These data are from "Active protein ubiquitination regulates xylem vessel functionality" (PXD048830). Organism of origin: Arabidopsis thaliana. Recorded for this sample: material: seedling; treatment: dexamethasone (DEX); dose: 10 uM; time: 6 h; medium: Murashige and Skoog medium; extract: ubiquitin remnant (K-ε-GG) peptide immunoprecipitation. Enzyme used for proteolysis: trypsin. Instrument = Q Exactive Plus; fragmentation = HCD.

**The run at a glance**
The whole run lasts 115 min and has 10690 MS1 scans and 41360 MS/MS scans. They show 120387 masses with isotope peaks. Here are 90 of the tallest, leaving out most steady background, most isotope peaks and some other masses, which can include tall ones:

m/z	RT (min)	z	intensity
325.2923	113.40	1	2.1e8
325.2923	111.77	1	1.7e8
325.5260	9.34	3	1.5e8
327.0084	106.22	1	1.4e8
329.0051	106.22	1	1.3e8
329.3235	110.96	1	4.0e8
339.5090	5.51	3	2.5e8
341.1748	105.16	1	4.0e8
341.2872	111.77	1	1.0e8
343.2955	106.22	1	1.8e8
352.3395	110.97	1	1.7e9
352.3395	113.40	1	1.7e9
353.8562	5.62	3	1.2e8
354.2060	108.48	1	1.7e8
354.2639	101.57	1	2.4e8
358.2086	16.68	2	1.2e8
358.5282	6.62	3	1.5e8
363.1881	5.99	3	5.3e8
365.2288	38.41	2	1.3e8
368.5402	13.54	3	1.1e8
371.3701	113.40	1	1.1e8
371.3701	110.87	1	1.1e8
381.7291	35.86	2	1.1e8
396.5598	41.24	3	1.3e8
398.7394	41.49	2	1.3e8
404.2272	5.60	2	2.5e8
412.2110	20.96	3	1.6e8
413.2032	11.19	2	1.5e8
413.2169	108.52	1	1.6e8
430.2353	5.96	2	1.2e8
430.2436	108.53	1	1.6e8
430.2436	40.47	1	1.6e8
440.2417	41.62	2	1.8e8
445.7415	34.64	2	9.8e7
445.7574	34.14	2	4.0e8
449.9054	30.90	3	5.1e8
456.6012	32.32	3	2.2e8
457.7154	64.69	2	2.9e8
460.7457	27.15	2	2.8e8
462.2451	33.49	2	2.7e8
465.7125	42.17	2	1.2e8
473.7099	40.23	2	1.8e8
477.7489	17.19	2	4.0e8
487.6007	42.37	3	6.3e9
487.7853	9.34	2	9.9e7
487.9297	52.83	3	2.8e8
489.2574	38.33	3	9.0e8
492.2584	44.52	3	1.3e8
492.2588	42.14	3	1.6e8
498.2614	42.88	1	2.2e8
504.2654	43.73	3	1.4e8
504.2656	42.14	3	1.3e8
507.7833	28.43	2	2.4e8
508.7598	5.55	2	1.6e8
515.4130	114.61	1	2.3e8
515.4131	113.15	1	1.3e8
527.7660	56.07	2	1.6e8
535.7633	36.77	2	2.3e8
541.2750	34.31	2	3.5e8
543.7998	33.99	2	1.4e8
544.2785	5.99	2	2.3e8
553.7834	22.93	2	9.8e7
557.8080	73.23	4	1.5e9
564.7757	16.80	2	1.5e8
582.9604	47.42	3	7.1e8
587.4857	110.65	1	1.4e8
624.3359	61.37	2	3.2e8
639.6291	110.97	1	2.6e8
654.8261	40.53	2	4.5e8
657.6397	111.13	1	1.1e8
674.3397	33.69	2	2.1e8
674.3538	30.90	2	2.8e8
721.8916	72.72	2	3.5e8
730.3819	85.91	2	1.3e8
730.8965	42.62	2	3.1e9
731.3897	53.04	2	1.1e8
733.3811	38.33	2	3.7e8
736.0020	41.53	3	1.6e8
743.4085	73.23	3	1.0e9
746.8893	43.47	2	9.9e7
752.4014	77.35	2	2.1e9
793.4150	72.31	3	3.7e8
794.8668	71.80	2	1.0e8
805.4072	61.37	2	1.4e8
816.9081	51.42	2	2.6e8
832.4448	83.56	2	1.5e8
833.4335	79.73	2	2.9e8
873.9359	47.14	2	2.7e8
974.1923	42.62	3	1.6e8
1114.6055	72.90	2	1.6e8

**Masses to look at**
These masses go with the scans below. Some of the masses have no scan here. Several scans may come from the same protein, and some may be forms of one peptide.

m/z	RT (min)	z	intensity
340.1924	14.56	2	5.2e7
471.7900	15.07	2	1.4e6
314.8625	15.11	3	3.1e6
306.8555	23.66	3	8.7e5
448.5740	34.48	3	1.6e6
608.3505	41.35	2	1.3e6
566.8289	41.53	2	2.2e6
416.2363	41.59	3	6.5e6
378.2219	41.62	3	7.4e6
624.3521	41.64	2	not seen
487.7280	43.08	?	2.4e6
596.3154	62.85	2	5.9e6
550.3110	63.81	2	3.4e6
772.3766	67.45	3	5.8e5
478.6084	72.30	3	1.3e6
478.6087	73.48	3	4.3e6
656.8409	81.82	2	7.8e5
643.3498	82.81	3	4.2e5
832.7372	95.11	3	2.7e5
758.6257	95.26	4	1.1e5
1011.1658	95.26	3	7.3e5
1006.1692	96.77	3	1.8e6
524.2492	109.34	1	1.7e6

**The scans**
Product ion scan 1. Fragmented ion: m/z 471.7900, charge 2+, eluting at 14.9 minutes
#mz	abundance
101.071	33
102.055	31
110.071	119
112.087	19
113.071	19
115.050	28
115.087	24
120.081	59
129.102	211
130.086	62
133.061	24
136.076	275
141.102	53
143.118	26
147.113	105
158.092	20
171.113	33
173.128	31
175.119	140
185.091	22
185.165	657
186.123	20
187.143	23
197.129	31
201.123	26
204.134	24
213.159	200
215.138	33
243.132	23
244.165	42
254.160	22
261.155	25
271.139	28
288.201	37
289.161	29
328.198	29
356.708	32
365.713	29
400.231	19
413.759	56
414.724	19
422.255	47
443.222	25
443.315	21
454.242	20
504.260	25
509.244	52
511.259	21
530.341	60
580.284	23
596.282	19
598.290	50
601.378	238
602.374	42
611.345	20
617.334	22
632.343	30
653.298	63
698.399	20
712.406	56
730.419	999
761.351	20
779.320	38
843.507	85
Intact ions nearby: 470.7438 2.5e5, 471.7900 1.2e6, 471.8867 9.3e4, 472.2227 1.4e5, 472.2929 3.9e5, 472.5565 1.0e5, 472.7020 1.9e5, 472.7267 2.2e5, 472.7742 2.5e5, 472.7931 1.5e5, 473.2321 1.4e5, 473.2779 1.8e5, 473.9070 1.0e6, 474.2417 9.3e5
Peptide candidates:
  VIEAK[GG]IR | 0.95
Fragment matches: 175.119 y1 | 288.201 y2 | 530.341 y3 | 601.378 y4 | 730.419 y5 | 365.713 y5^2 | 843.507 y6 | 422.255 y6^2 | 213.159 b2 | 158.092 y1-NH3 | 712.406 y5-H2O | 356.708 y5-H2O^2 | 185.165 a2 | 215.138 internal-IE-CO | 243.132 internal-IE | 443.222 internal-EAK[GG] | 102.055 E immonium | 112.087 R-NH3 immonium

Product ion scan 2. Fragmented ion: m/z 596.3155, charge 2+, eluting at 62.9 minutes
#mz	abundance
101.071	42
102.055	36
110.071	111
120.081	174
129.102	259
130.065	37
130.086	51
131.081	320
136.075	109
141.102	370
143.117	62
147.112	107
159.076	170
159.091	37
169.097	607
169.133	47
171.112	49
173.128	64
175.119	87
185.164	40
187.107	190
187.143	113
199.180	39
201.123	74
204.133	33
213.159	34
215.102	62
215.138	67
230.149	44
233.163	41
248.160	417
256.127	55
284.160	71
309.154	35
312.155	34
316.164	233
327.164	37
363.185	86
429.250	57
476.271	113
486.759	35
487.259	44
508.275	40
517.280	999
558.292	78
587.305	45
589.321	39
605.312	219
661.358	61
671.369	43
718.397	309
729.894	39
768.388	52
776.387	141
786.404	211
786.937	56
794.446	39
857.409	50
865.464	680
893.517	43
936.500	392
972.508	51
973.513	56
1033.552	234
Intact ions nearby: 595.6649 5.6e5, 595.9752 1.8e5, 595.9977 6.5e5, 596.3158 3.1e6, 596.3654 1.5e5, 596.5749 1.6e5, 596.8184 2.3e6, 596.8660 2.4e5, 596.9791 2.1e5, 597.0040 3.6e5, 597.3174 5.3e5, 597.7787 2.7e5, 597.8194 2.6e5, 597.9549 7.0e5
Peptide candidates:
  SAPAFIELDTK | 0.99
Fragment matches: 147.112 y1 | 248.160 y2 | 363.185 y3 | 476.271 y4 | 605.312 y5 | 718.397 y6 | 865.464 y7 | 936.500 y8 | 1033.552 y9 | 517.280 y9^2 | 159.076 b2 | 256.127 b3 | 327.164 b4 | 129.102 y1-H2O | 130.086 y1-NH3 | 230.149 y2-H2O | 508.275 y9-H2O^2 | 309.154 b4-H2O | 131.081 a2 | 587.305 parent-H2O^2 | 141.102 internal-AP-CO | 169.097 internal-AP | 316.164 internal-PAF | 429.250 internal-PAFI | 558.292 internal-PAFIE | 671.369 internal-PAFIEL | 102.055 E immonium | 120.081 F immonium

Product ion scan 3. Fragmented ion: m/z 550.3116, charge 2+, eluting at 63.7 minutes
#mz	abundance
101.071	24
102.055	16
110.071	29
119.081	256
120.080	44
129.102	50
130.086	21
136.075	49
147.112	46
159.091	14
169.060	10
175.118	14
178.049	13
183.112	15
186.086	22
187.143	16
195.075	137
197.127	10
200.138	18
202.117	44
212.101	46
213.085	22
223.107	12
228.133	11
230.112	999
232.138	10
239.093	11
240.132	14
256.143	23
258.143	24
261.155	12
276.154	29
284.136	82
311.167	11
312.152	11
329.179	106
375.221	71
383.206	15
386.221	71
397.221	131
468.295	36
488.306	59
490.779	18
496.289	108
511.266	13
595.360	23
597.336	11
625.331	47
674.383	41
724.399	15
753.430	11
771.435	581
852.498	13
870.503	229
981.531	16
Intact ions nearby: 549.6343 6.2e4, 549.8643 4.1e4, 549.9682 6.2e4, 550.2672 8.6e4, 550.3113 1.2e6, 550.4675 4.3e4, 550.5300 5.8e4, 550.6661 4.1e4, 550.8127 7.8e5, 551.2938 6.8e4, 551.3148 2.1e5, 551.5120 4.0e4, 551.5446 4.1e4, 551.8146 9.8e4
Peptide candidates:
  TQVPWLVEK | 0.99
Fragment matches: 147.112 y1 | 276.154 y2 | 375.221 y3 | 488.306 y4 | 674.383 y5 | 771.435 y6 | 386.221 y6^2 | 870.503 y7 | 230.112 b2 | 329.179 b3 | 129.102 y1-H2O | 130.086 y1-NH3 | 258.143 y2-H2O | 753.430 y6-H2O | 852.498 y7-H2O | 981.531 y8-NH3 | 490.779 y8-H2O^2 | 212.101 b2-H2O | 213.085 b2-NH3 | 311.167 b3-H2O | 312.152 b3-NH3 | 202.117 a2 | 197.127 internal-VP | 200.138 internal-QV-CO | 228.133 internal-QV | 256.143 internal-PW-CO | 284.136 internal-PW | 383.206 internal-VPW | 397.221 internal-PWL | 496.289 internal-VPWL | 511.266 internal-QVPW | 625.331 internal-PWLVE | 101.071 Q immonium | 102.055 E immonium | 159.091 W immonium

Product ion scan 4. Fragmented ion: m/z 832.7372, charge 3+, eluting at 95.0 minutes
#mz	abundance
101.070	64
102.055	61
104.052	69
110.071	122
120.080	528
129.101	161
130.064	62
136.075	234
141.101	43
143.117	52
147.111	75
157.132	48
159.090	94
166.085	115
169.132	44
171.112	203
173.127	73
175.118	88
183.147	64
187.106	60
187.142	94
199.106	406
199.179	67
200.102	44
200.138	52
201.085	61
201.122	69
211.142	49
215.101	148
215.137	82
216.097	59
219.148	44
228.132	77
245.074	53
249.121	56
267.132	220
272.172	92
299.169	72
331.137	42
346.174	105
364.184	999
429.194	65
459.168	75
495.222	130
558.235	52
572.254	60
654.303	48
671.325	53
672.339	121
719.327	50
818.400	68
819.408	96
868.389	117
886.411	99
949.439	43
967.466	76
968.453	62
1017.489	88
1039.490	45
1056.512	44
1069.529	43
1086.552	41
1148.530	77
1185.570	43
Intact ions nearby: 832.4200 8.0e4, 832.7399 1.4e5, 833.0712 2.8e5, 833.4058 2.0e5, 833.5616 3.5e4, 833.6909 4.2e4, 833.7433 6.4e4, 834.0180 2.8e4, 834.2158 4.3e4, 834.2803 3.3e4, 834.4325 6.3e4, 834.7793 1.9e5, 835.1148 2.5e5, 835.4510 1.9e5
Peptide candidates:
  VDVDELNTVAEEFK[GG]VQAMPTF | 0.99
Fragment matches: 166.085 y1 | 267.132 y2 | 364.184 y3 | 495.222 y4 | 215.101 b2 | 429.194 b4 | 558.235 b5 | 671.325 b6 | 886.411 b8 | 1056.512 b10 | 249.121 y2-H2O | 346.174 y3-H2O | 868.389 b8-H2O | 967.466 b9-H2O | 968.453 b9-NH3 | 1039.490 b10-NH3 | 187.106 a2 | 143.117 internal-VA-CO | 171.112 internal-VA | 173.127 internal-TV-CO | 199.106 internal-PT | 200.102 internal-QA | 200.138 internal-LN-CO | 201.085 internal-AE | 201.122 internal-TV | 216.097 internal-NT | 228.132 internal-LN | 245.074 internal-DE | 299.169 internal-VQA | 459.168 internal-DVDE | 101.070 Q immonium | 102.055 E immonium | 104.052 M immonium | 120.080 F immonium

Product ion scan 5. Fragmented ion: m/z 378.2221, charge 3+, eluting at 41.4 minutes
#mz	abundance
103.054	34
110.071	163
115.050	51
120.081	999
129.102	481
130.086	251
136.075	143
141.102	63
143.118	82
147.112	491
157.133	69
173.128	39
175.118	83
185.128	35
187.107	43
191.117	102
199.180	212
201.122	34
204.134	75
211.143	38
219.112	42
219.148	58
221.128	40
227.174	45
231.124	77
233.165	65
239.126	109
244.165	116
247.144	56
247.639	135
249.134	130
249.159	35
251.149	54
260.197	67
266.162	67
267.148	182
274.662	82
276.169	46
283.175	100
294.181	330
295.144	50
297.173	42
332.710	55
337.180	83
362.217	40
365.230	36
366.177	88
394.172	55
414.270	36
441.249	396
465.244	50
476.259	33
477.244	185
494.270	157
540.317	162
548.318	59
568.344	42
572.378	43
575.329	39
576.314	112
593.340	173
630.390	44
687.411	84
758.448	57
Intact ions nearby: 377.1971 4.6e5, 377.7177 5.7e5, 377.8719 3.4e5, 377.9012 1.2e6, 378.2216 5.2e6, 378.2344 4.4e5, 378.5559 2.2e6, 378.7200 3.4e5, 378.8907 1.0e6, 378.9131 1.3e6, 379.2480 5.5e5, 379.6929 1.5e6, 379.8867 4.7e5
Peptide candidates:
  KHLDVVFFK | 0.99
Fragment matches: 147.112 y1 | 294.181 y2 | 441.249 y3 | 221.128 y3^2 | 540.317 y4 | 266.162 b2 | 494.270 b4 | 247.639 b4^2 | 593.340 b5 | 297.173 b5^2 | 129.102 y1-H2O | 130.086 y1-NH3 | 276.169 y2-H2O | 249.134 b2-NH3 | 362.217 b3-NH3 | 476.259 b4-H2O | 477.244 b4-NH3 | 239.126 b4-NH3^2 | 575.329 b5-H2O | 576.314 b5-NH3 | 219.148 internal-VF-CO | 247.144 internal-VF | 251.149 internal-HL | 267.148 internal-FF-CO | 295.144 internal-FF | 366.177 internal-HLD | 465.244 internal-HLDV | 110.071 H immonium | 120.081 F immonium

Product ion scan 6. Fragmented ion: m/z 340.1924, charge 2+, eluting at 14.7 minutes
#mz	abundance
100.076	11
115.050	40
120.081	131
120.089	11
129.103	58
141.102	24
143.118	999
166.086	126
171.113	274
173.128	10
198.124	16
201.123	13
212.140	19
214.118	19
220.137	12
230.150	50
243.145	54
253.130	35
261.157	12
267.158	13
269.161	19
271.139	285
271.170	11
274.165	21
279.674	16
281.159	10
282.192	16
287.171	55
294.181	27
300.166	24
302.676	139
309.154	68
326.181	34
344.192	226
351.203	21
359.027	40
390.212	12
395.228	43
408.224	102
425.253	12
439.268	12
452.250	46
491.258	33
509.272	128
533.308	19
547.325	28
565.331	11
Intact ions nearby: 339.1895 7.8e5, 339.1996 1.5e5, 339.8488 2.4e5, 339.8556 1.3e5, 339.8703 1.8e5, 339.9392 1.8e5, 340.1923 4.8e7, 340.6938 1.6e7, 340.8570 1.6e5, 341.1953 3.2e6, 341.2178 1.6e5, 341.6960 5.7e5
Peptide candidates:
  GITGGFK | 0.60
Fragment matches: 294.181 y2 | 351.203 y3 | 408.224 y4 | 509.272 y5 | 171.113 b2 | 129.103 y1-H2O | 390.212 y4-H2O | 491.258 y5-H2O | 302.676 y6-H2O^2 | 143.118 a2 | 115.050 internal-GG | 120.081 F immonium

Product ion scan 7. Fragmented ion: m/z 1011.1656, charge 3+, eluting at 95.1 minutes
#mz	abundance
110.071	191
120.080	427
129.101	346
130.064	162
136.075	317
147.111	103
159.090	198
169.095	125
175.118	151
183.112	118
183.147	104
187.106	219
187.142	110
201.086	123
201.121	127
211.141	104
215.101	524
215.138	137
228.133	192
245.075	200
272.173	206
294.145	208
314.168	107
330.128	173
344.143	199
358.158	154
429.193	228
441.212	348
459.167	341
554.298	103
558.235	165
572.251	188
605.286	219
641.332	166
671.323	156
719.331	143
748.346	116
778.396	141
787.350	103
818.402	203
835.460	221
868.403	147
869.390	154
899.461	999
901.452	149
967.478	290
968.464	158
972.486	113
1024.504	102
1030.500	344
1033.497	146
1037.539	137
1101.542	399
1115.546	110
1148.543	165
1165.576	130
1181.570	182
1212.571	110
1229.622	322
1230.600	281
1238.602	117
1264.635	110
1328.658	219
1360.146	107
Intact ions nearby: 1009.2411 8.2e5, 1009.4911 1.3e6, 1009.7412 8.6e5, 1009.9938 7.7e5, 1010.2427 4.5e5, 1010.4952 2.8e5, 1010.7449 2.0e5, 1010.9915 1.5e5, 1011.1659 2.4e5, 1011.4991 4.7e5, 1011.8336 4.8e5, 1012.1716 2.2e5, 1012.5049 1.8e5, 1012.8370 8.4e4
Relative to scan 4, the neutral mass is about 535.29 Da heavier. The peaks in common include scan 4's b2, b4, b5 and b6. Shifted by that mass: that scan's y3 to 899.461 (y7 here), y4 to 1030.500 (y8 here).
Peptide candidates:
  VDVDELNTVAEEFK[GG]VQAMPTFIFM[Oxidation]K | 0.99
Fragment matches: 147.111 y1 | 294.145 y2 | 441.212 y3 | 554.298 y4 | 899.461 y7 | 1030.500 y8 | 1101.542 y9 | 1328.658 y11 | 215.101 b2 | 314.168 b3 | 429.193 b4 | 558.235 b5 | 671.323 b6 | 129.101 y1-H2O | 835.460 y7-CH4SO | 1037.539 y9-CH4SO | 1212.571 y10-NH3 | 868.403 b8-H2O | 187.106 a2 | 183.112 internal-TV-H2O | 201.086 internal-AE | 201.121 internal-TV | 228.133 internal-LN | 245.075 internal-DE | 330.128 internal-DVD | 344.143 internal-VDE | 358.158 internal-DEL | 459.167 internal-DVDE | 120.080 F immonium

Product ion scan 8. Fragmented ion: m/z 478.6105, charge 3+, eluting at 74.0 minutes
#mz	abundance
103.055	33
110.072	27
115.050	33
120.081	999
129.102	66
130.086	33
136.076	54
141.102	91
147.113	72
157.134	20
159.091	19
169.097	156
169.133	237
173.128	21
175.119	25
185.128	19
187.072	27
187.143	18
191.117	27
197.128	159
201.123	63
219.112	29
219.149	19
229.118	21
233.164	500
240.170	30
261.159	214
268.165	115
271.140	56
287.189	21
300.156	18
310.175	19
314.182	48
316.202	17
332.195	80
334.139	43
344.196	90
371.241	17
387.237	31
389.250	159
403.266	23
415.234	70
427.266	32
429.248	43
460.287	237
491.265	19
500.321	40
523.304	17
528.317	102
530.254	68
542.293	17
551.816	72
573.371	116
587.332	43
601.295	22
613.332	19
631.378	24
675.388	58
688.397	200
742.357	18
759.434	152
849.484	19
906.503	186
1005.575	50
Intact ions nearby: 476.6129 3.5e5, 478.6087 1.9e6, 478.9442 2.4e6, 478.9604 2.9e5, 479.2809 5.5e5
Peptide candidates:
  FIAPVFADLAK[GG]K | 0.99
Fragment matches: 147.113 y1 | 389.250 y2 | 460.287 y3 | 573.371 y4 | 287.189 y4^2 | 688.397 y5 | 759.434 y6 | 906.503 y7 | 1005.575 y8 | 551.816 y9^2 | 587.332 y10^2 | 261.159 b2 | 332.195 b3 | 429.248 b4 | 528.317 b5 | 675.388 b6 | 129.102 y1-H2O | 130.086 y1-NH3 | 371.241 y2-H2O | 314.182 b3-H2O | 233.164 a2 | 500.321 a5 | 141.102 internal-AP-CO | 157.134 internal-IA-CO | 169.097 internal-AP | 169.133 internal-PV-CO | 185.128 internal-IA | 187.072 internal-AD | 191.117 internal-FA-CO | 197.128 internal-PV | 201.123 internal-DL-CO | 219.112 internal-FA | 229.118 internal-DL | 268.165 internal-APV | 300.156 internal-ADL | 334.139 internal-FAD | 344.196 internal-PVF | 415.234 internal-APVF | 427.266 internal-LAK[GG] | 542.293 internal-DLAK[GG] | 120.081 F immonium

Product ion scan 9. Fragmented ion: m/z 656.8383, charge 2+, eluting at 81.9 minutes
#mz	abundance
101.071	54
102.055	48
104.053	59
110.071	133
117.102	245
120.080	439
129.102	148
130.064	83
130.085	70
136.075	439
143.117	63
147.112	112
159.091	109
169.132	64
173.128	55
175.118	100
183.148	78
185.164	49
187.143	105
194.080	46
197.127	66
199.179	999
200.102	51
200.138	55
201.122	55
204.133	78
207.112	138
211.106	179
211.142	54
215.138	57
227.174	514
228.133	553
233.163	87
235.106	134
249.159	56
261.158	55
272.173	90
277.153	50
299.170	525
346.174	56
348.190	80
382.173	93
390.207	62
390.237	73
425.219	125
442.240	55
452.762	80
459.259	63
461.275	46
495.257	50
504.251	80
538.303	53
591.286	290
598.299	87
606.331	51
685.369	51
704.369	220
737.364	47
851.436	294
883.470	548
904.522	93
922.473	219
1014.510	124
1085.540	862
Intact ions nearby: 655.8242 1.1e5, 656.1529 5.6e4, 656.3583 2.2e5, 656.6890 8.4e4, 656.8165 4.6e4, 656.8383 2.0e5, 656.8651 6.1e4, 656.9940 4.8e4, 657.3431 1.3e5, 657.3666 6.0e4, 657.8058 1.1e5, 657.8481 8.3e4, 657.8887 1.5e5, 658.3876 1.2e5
Peptide candidates:
  VQAMPTFIFMK | 0.90
Fragment matches: 147.112 y1 | 425.219 y3 | 538.303 y4 | 685.369 y5 | 883.470 y7 | 442.240 y7^2 | 1014.510 y8 | 1085.540 y9 | 228.133 b2 | 299.170 b3 | 129.102 y1-H2O | 130.085 y1-NH3 | 598.299 y10-H2O^2 | 211.106 b2-NH3 | 200.138 a2 | 346.174 internal-PTF | 459.259 internal-PTFI | 737.364 internal-PTFIFM | 101.071 Q immonium | 104.053 M immonium | 120.080 F immonium

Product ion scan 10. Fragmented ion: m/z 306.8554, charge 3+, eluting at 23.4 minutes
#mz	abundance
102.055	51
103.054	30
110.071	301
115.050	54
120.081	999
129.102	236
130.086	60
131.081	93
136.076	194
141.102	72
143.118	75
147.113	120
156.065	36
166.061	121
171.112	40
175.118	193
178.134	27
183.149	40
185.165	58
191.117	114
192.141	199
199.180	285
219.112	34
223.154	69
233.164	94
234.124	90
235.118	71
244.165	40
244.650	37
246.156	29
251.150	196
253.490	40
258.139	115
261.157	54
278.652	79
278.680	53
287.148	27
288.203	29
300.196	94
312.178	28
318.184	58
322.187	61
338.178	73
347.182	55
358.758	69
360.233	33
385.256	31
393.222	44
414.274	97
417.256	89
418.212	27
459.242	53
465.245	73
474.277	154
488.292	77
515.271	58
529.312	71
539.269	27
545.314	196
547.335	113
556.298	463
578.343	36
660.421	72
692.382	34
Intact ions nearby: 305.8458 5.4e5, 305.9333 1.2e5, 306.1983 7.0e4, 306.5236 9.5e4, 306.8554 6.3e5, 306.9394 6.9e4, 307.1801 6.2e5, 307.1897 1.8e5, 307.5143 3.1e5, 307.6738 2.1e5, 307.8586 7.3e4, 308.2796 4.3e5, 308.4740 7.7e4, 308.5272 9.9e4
Peptide candidates:
  ILNFQKR | 0.35
Fragment matches: 175.118 y1 | 578.343 y4 | 692.382 y5 | 488.292 b4 | 338.178 y5-NH3^2 | 199.180 a2 | 120.081 F immonium

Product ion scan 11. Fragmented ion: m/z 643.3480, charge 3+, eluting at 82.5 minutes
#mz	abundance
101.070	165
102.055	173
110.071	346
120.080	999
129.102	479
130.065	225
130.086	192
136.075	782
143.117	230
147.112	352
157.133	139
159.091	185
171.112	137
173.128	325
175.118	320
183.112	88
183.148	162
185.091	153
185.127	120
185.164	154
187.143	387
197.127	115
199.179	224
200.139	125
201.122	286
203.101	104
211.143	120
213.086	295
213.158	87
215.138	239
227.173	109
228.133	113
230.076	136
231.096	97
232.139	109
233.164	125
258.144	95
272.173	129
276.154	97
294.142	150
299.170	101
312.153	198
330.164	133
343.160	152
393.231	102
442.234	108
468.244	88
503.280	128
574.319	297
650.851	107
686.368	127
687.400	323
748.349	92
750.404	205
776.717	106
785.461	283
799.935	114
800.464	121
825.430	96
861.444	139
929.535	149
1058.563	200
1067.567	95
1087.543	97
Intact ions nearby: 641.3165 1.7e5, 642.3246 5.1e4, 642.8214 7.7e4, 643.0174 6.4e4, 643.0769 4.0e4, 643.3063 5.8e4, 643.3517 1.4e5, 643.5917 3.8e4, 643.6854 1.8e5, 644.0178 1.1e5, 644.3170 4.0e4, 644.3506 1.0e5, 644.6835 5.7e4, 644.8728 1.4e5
Peptide candidates:
  ETVVGAAK[GG]EEIIANLEK | 0.99
Fragment matches: 147.112 y1 | 276.154 y2 | 503.280 y4 | 574.319 y5 | 687.400 y6 | 929.535 y8 | 1058.563 y9 | 650.851 y10^2 | 686.368 y11^2 | 750.404 y13^2 | 799.935 y14^2 | 231.096 b2 | 330.164 b3 | 129.102 y1-H2O | 130.086 y1-NH3 | 258.144 y2-H2O | 213.086 b2-H2O | 312.153 b3-H2O | 468.244 b5-H2O | 102.055 a1 | 203.101 a2 | 228.133 internal-VGA | 299.170 internal-IAN

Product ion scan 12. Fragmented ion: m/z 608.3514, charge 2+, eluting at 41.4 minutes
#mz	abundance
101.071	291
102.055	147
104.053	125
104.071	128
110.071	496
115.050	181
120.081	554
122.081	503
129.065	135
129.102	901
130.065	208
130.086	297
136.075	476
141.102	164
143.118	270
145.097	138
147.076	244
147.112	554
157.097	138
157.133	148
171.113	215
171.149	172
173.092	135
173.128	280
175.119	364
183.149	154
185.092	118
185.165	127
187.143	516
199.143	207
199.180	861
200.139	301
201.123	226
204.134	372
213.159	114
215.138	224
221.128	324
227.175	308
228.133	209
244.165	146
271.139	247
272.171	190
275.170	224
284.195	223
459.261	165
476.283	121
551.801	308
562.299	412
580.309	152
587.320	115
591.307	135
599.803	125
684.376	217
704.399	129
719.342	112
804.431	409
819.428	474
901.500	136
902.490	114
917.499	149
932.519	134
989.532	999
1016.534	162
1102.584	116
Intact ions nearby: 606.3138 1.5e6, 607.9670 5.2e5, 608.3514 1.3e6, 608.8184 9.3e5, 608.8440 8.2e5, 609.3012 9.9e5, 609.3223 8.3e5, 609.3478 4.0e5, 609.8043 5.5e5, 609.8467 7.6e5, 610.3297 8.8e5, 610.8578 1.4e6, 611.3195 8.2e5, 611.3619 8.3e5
Peptide candidates:
  IIGIDIDSK[GG]K | 0.99
Fragment matches: 147.112 y1 | 476.283 y3 | 591.307 y4 | 704.399 y5 | 819.428 y6 | 932.519 y7 | 989.532 y8 | 551.801 y9^2 | 227.175 b2 | 284.195 b3 | 129.102 y1-H2O | 130.086 y1-NH3 | 459.261 y3-NH3 | 199.180 a2

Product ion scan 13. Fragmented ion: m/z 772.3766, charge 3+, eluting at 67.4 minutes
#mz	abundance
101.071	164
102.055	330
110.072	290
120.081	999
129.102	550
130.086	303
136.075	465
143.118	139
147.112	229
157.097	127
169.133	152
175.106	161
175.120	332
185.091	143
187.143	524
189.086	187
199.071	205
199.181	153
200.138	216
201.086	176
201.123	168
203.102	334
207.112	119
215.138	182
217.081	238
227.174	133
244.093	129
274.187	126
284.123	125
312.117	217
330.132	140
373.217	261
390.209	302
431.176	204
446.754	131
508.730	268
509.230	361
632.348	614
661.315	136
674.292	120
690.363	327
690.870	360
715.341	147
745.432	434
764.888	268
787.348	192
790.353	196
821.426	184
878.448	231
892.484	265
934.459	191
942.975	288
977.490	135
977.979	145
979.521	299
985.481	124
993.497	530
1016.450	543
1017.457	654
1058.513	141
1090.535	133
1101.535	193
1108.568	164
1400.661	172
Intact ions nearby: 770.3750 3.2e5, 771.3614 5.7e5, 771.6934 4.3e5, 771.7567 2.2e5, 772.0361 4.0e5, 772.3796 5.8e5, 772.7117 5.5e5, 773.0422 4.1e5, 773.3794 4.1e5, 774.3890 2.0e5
Peptide candidates:
  [Acetyl]-ASETENIKYEESFIK[GG]NTR | 0.99
Fragment matches: 175.120 y1 | 390.209 y3 | 632.348 y4 | 745.432 y5 | 373.217 y5^2 | 892.484 y6 | 446.754 y6^2 | 979.521 y7 | 1108.568 y8 | 1400.661 y10 | 764.888 y11^2 | 821.426 y12^2 | 878.448 y13^2 | 942.975 y14^2 | 993.497 y15^2 | 1101.535 y17^2 | 201.086 b2 | 330.132 b3 | 431.176 b4 | 787.348 b7 | 934.459 y14-NH3^2 | 312.117 b3-H2O | 189.086 internal-SE-CO | 199.071 internal-SE-H2O | 217.081 internal-SE | 244.093 internal-EN | 102.055 E immonium | 120.081 F immonium | 136.075 Y immonium

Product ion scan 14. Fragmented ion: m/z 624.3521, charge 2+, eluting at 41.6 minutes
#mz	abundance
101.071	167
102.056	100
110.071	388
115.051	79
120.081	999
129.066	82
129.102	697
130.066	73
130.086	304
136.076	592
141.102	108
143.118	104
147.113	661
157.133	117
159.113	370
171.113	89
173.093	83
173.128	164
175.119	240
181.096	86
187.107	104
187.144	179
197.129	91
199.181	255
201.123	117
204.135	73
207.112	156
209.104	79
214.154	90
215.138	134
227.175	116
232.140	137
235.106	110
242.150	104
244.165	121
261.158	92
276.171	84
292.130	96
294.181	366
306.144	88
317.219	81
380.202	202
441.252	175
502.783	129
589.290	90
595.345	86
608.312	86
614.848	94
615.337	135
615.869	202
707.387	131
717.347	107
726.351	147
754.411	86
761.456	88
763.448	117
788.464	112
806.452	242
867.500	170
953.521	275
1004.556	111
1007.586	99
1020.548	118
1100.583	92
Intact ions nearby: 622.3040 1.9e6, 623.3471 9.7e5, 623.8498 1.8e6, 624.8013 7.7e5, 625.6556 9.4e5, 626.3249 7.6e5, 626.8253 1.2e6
Peptide candidates:
  K[GG]HLDVVFFK isolated at M+1 | 0.99
Fragment matches: 147.113 y1 | 294.181 y2 | 441.252 y3 | 754.411 y6 | 867.500 y7 | 1004.556 y8 | 502.783 y8^2 | 380.202 b2 | 608.312 b4 | 707.387 b5 | 806.452 b6 | 953.521 b7 | 1100.583 b8 | 129.102 y1-H2O | 130.086 y1-NH3 | 276.171 y2-H2O | 614.848 parent-H2O^2 | 615.337 parent-NH3^2 | 110.071 H immonium | 120.081 F immonium

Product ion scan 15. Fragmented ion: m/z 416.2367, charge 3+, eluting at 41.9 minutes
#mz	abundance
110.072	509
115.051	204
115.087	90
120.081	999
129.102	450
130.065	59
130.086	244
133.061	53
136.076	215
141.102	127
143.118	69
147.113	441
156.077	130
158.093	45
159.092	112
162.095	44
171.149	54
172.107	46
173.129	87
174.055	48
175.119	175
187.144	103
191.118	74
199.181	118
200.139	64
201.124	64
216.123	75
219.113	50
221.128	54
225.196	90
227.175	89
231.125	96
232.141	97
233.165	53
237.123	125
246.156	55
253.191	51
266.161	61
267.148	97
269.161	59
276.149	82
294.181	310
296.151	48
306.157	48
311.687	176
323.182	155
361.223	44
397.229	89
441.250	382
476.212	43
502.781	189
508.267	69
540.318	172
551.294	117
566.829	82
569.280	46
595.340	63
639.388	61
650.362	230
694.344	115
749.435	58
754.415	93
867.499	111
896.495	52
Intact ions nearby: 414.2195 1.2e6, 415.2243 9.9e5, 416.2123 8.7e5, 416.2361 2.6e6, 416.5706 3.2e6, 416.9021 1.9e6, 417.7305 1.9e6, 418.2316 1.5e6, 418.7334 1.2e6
Against scan 5, the neutral mass is about 114.04 Da heavier. The peaks in common include that scan's y1, y2, y3, y3^2 and y4.
Peptide candidates:
  K[GG]HLDVVFFK | 0.99
Fragment matches: 147.113 y1 | 294.181 y2 | 441.250 y3 | 221.128 y3^2 | 540.318 y4 | 639.388 y5 | 754.415 y6 | 867.499 y7 | 502.781 y8^2 | 129.102 y1-H2O | 130.086 y1-NH3 | 311.687 y5-NH3^2 | 296.151 b4-NH3^2 | 110.072 H immonium | 120.081 F immonium

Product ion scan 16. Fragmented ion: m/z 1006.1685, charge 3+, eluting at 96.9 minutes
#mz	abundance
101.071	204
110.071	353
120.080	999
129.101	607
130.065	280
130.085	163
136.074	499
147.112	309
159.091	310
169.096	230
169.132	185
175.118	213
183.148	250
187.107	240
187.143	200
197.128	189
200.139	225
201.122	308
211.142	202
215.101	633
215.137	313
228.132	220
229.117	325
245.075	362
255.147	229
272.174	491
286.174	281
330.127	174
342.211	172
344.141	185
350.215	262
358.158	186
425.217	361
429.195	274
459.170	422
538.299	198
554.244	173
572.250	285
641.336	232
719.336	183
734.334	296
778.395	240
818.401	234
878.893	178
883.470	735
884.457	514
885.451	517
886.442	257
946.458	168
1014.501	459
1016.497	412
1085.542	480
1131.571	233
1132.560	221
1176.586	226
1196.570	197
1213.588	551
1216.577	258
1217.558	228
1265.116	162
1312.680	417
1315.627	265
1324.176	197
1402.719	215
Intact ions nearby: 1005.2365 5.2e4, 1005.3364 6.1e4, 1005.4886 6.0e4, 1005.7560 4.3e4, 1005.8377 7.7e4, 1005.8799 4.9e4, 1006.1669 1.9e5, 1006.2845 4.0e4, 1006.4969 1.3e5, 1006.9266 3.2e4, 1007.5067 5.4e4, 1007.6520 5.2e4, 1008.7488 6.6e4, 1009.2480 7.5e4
Peptide candidates:
  VDVDELNTVAEEFK[GG]VQAMPTFIFMK isolated at M+1 | 0.85
Fragment matches: 147.112 y1 | 425.217 y3 | 538.299 y4 | 883.470 y7 | 1014.501 y8 | 1085.542 y9 | 1213.588 y10 | 1312.680 y11 | 215.101 b2 | 429.195 b4 | 129.101 y1-H2O | 130.085 y1-NH3 | 1196.570 y10-NH3 | 187.107 a2 | 286.174 a3 | 330.127 internal-DVD | 344.141 internal-VDE | 358.158 internal-DEL | 459.170 internal-DVDE | 101.071 Q immonium | 120.080 F immonium

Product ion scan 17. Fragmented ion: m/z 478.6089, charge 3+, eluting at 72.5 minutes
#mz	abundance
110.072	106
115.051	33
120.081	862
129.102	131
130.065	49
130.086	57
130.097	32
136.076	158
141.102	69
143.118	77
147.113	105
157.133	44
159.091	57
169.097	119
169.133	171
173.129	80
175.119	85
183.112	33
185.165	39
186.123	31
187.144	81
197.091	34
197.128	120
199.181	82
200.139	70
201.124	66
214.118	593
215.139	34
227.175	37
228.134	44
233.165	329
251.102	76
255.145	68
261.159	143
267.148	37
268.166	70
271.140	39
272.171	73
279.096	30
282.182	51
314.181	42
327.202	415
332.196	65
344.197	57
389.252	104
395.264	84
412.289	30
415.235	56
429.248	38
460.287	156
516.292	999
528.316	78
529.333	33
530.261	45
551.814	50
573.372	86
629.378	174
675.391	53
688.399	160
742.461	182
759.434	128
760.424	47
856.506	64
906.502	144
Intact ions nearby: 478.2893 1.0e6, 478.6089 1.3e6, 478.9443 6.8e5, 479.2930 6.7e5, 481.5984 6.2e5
Same precursor as scan 8, but 2 min earlier. Shared peaks include scan 8's y1, y2, y3, y4, y5, y6, y7 and y9^2.
Peptide candidates:
  FIAPVFADLAK[GG]K | 0.99
Fragment matches: 147.113 y1 | 389.252 y2 | 460.287 y3 | 573.372 y4 | 688.399 y5 | 759.434 y6 | 906.502 y7 | 551.814 y9^2 | 261.159 b2 | 332.196 b3 | 429.248 b4 | 528.316 b5 | 675.391 b6 | 129.102 y1-H2O | 130.086 y1-NH3 | 233.165 a2 | 268.166 internal-APV | 282.182 internal-IAP | 344.197 internal-PVF | 415.235 internal-APVF | 530.261 internal-PVFAD | 120.081 F immonium

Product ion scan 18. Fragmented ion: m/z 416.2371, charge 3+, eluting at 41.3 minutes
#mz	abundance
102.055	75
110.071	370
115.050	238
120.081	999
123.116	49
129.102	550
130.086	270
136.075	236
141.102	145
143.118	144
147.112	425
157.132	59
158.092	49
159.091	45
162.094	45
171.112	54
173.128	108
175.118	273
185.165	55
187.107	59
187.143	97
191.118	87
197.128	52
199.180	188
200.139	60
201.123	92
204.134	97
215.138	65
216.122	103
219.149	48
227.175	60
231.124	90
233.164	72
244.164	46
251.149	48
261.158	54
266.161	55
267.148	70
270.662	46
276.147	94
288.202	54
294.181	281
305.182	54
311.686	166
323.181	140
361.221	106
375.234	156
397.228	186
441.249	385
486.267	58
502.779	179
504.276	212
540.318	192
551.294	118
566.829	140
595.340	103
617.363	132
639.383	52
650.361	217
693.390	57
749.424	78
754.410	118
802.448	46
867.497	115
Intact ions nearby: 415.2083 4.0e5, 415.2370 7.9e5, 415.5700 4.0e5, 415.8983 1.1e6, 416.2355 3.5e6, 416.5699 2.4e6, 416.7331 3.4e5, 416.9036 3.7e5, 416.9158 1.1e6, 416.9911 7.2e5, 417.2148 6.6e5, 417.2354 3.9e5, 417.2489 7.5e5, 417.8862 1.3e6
The same precursor as scan 15. The peaks in common include scan 15's y1, y2, y3, y4, y5, y6, y7 and y8^2.
Peptide candidates:
  K[GG]HLDVVFFK | 0.99
Fragment matches: 147.112 y1 | 294.181 y2 | 441.249 y3 | 540.318 y4 | 270.662 y4^2 | 639.383 y5 | 754.410 y6 | 867.497 y7 | 502.779 y8^2 | 129.102 y1-H2O | 130.086 y1-NH3 | 311.686 y5-NH3^2 | 110.071 H immonium | 120.081 F immonium

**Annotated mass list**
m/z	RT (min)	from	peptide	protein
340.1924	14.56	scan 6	GITGGFK (uncertain)	ABCG38, if the peptide is right
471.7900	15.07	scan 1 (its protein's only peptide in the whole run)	VIEAK[GG]IR	DA2L (or a close relative) (rests on one peptide)
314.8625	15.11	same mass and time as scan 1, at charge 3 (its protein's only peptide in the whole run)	VIEAK[GG]IR	DA2L (or a close relative) (rests on one peptide)
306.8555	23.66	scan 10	ILNFQKR (only a guess)	ABCG38, if the peptide is right
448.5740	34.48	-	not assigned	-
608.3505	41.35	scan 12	IIGIDIDSK[GG]K	ADH2
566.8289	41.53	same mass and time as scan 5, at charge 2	KHLDVVFFK	TRX3
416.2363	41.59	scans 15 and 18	K[GG]HLDVVFFK	TRX3
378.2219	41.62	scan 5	KHLDVVFFK	TRX3
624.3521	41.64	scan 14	K[GG]HLDVVFFK isolated at M+1	TRX3
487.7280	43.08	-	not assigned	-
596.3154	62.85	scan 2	SAPAFIELDTK	atpB
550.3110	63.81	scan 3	TQVPWLVEK	ADH2
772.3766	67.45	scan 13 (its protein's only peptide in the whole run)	[Acetyl]-ASETENIKYEESFIK[GG]NTR	Serine aminopeptidase S33 domain-containing protein (A0A654F5J5) (rests on one peptide)
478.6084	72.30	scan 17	FIAPVFADLAK[GG]K	TRX3
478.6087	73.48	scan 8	FIAPVFADLAK[GG]K	TRX3
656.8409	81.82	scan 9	VQAMPTFIFMK	TRX3
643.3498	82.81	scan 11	ETVVGAAK[GG]EEIIANLEK	TRX3
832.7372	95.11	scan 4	VDVDELNTVAEEFK[GG]VQAMPTF	TRX3
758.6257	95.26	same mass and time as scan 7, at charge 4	VDVDELNTVAEEFK[GG]VQAMPTFIFM[Oxidation]K	TRX3
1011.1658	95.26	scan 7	VDVDELNTVAEEFK[GG]VQAMPTFIFM[Oxidation]K	TRX3
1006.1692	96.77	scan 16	VDVDELNTVAEEFK[GG]VQAMPTFIFMK isolated at M+1	TRX3
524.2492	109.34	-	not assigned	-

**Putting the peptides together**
- Scans 3 and 12: 2 peptides of Alcohol dehydrogenase class-3 (ADH2, Q96533). These scans cover residues 222-231 and 329-337 of its 379 residues.
- Scans 4, 5, 7, 8, 9, 11, 14, 15, 16, 17 and 18: 6 peptides of Thioredoxin H3 (TRX3, Q42403). These scans cover residues 44-88 and 94-110 of its 118 residues.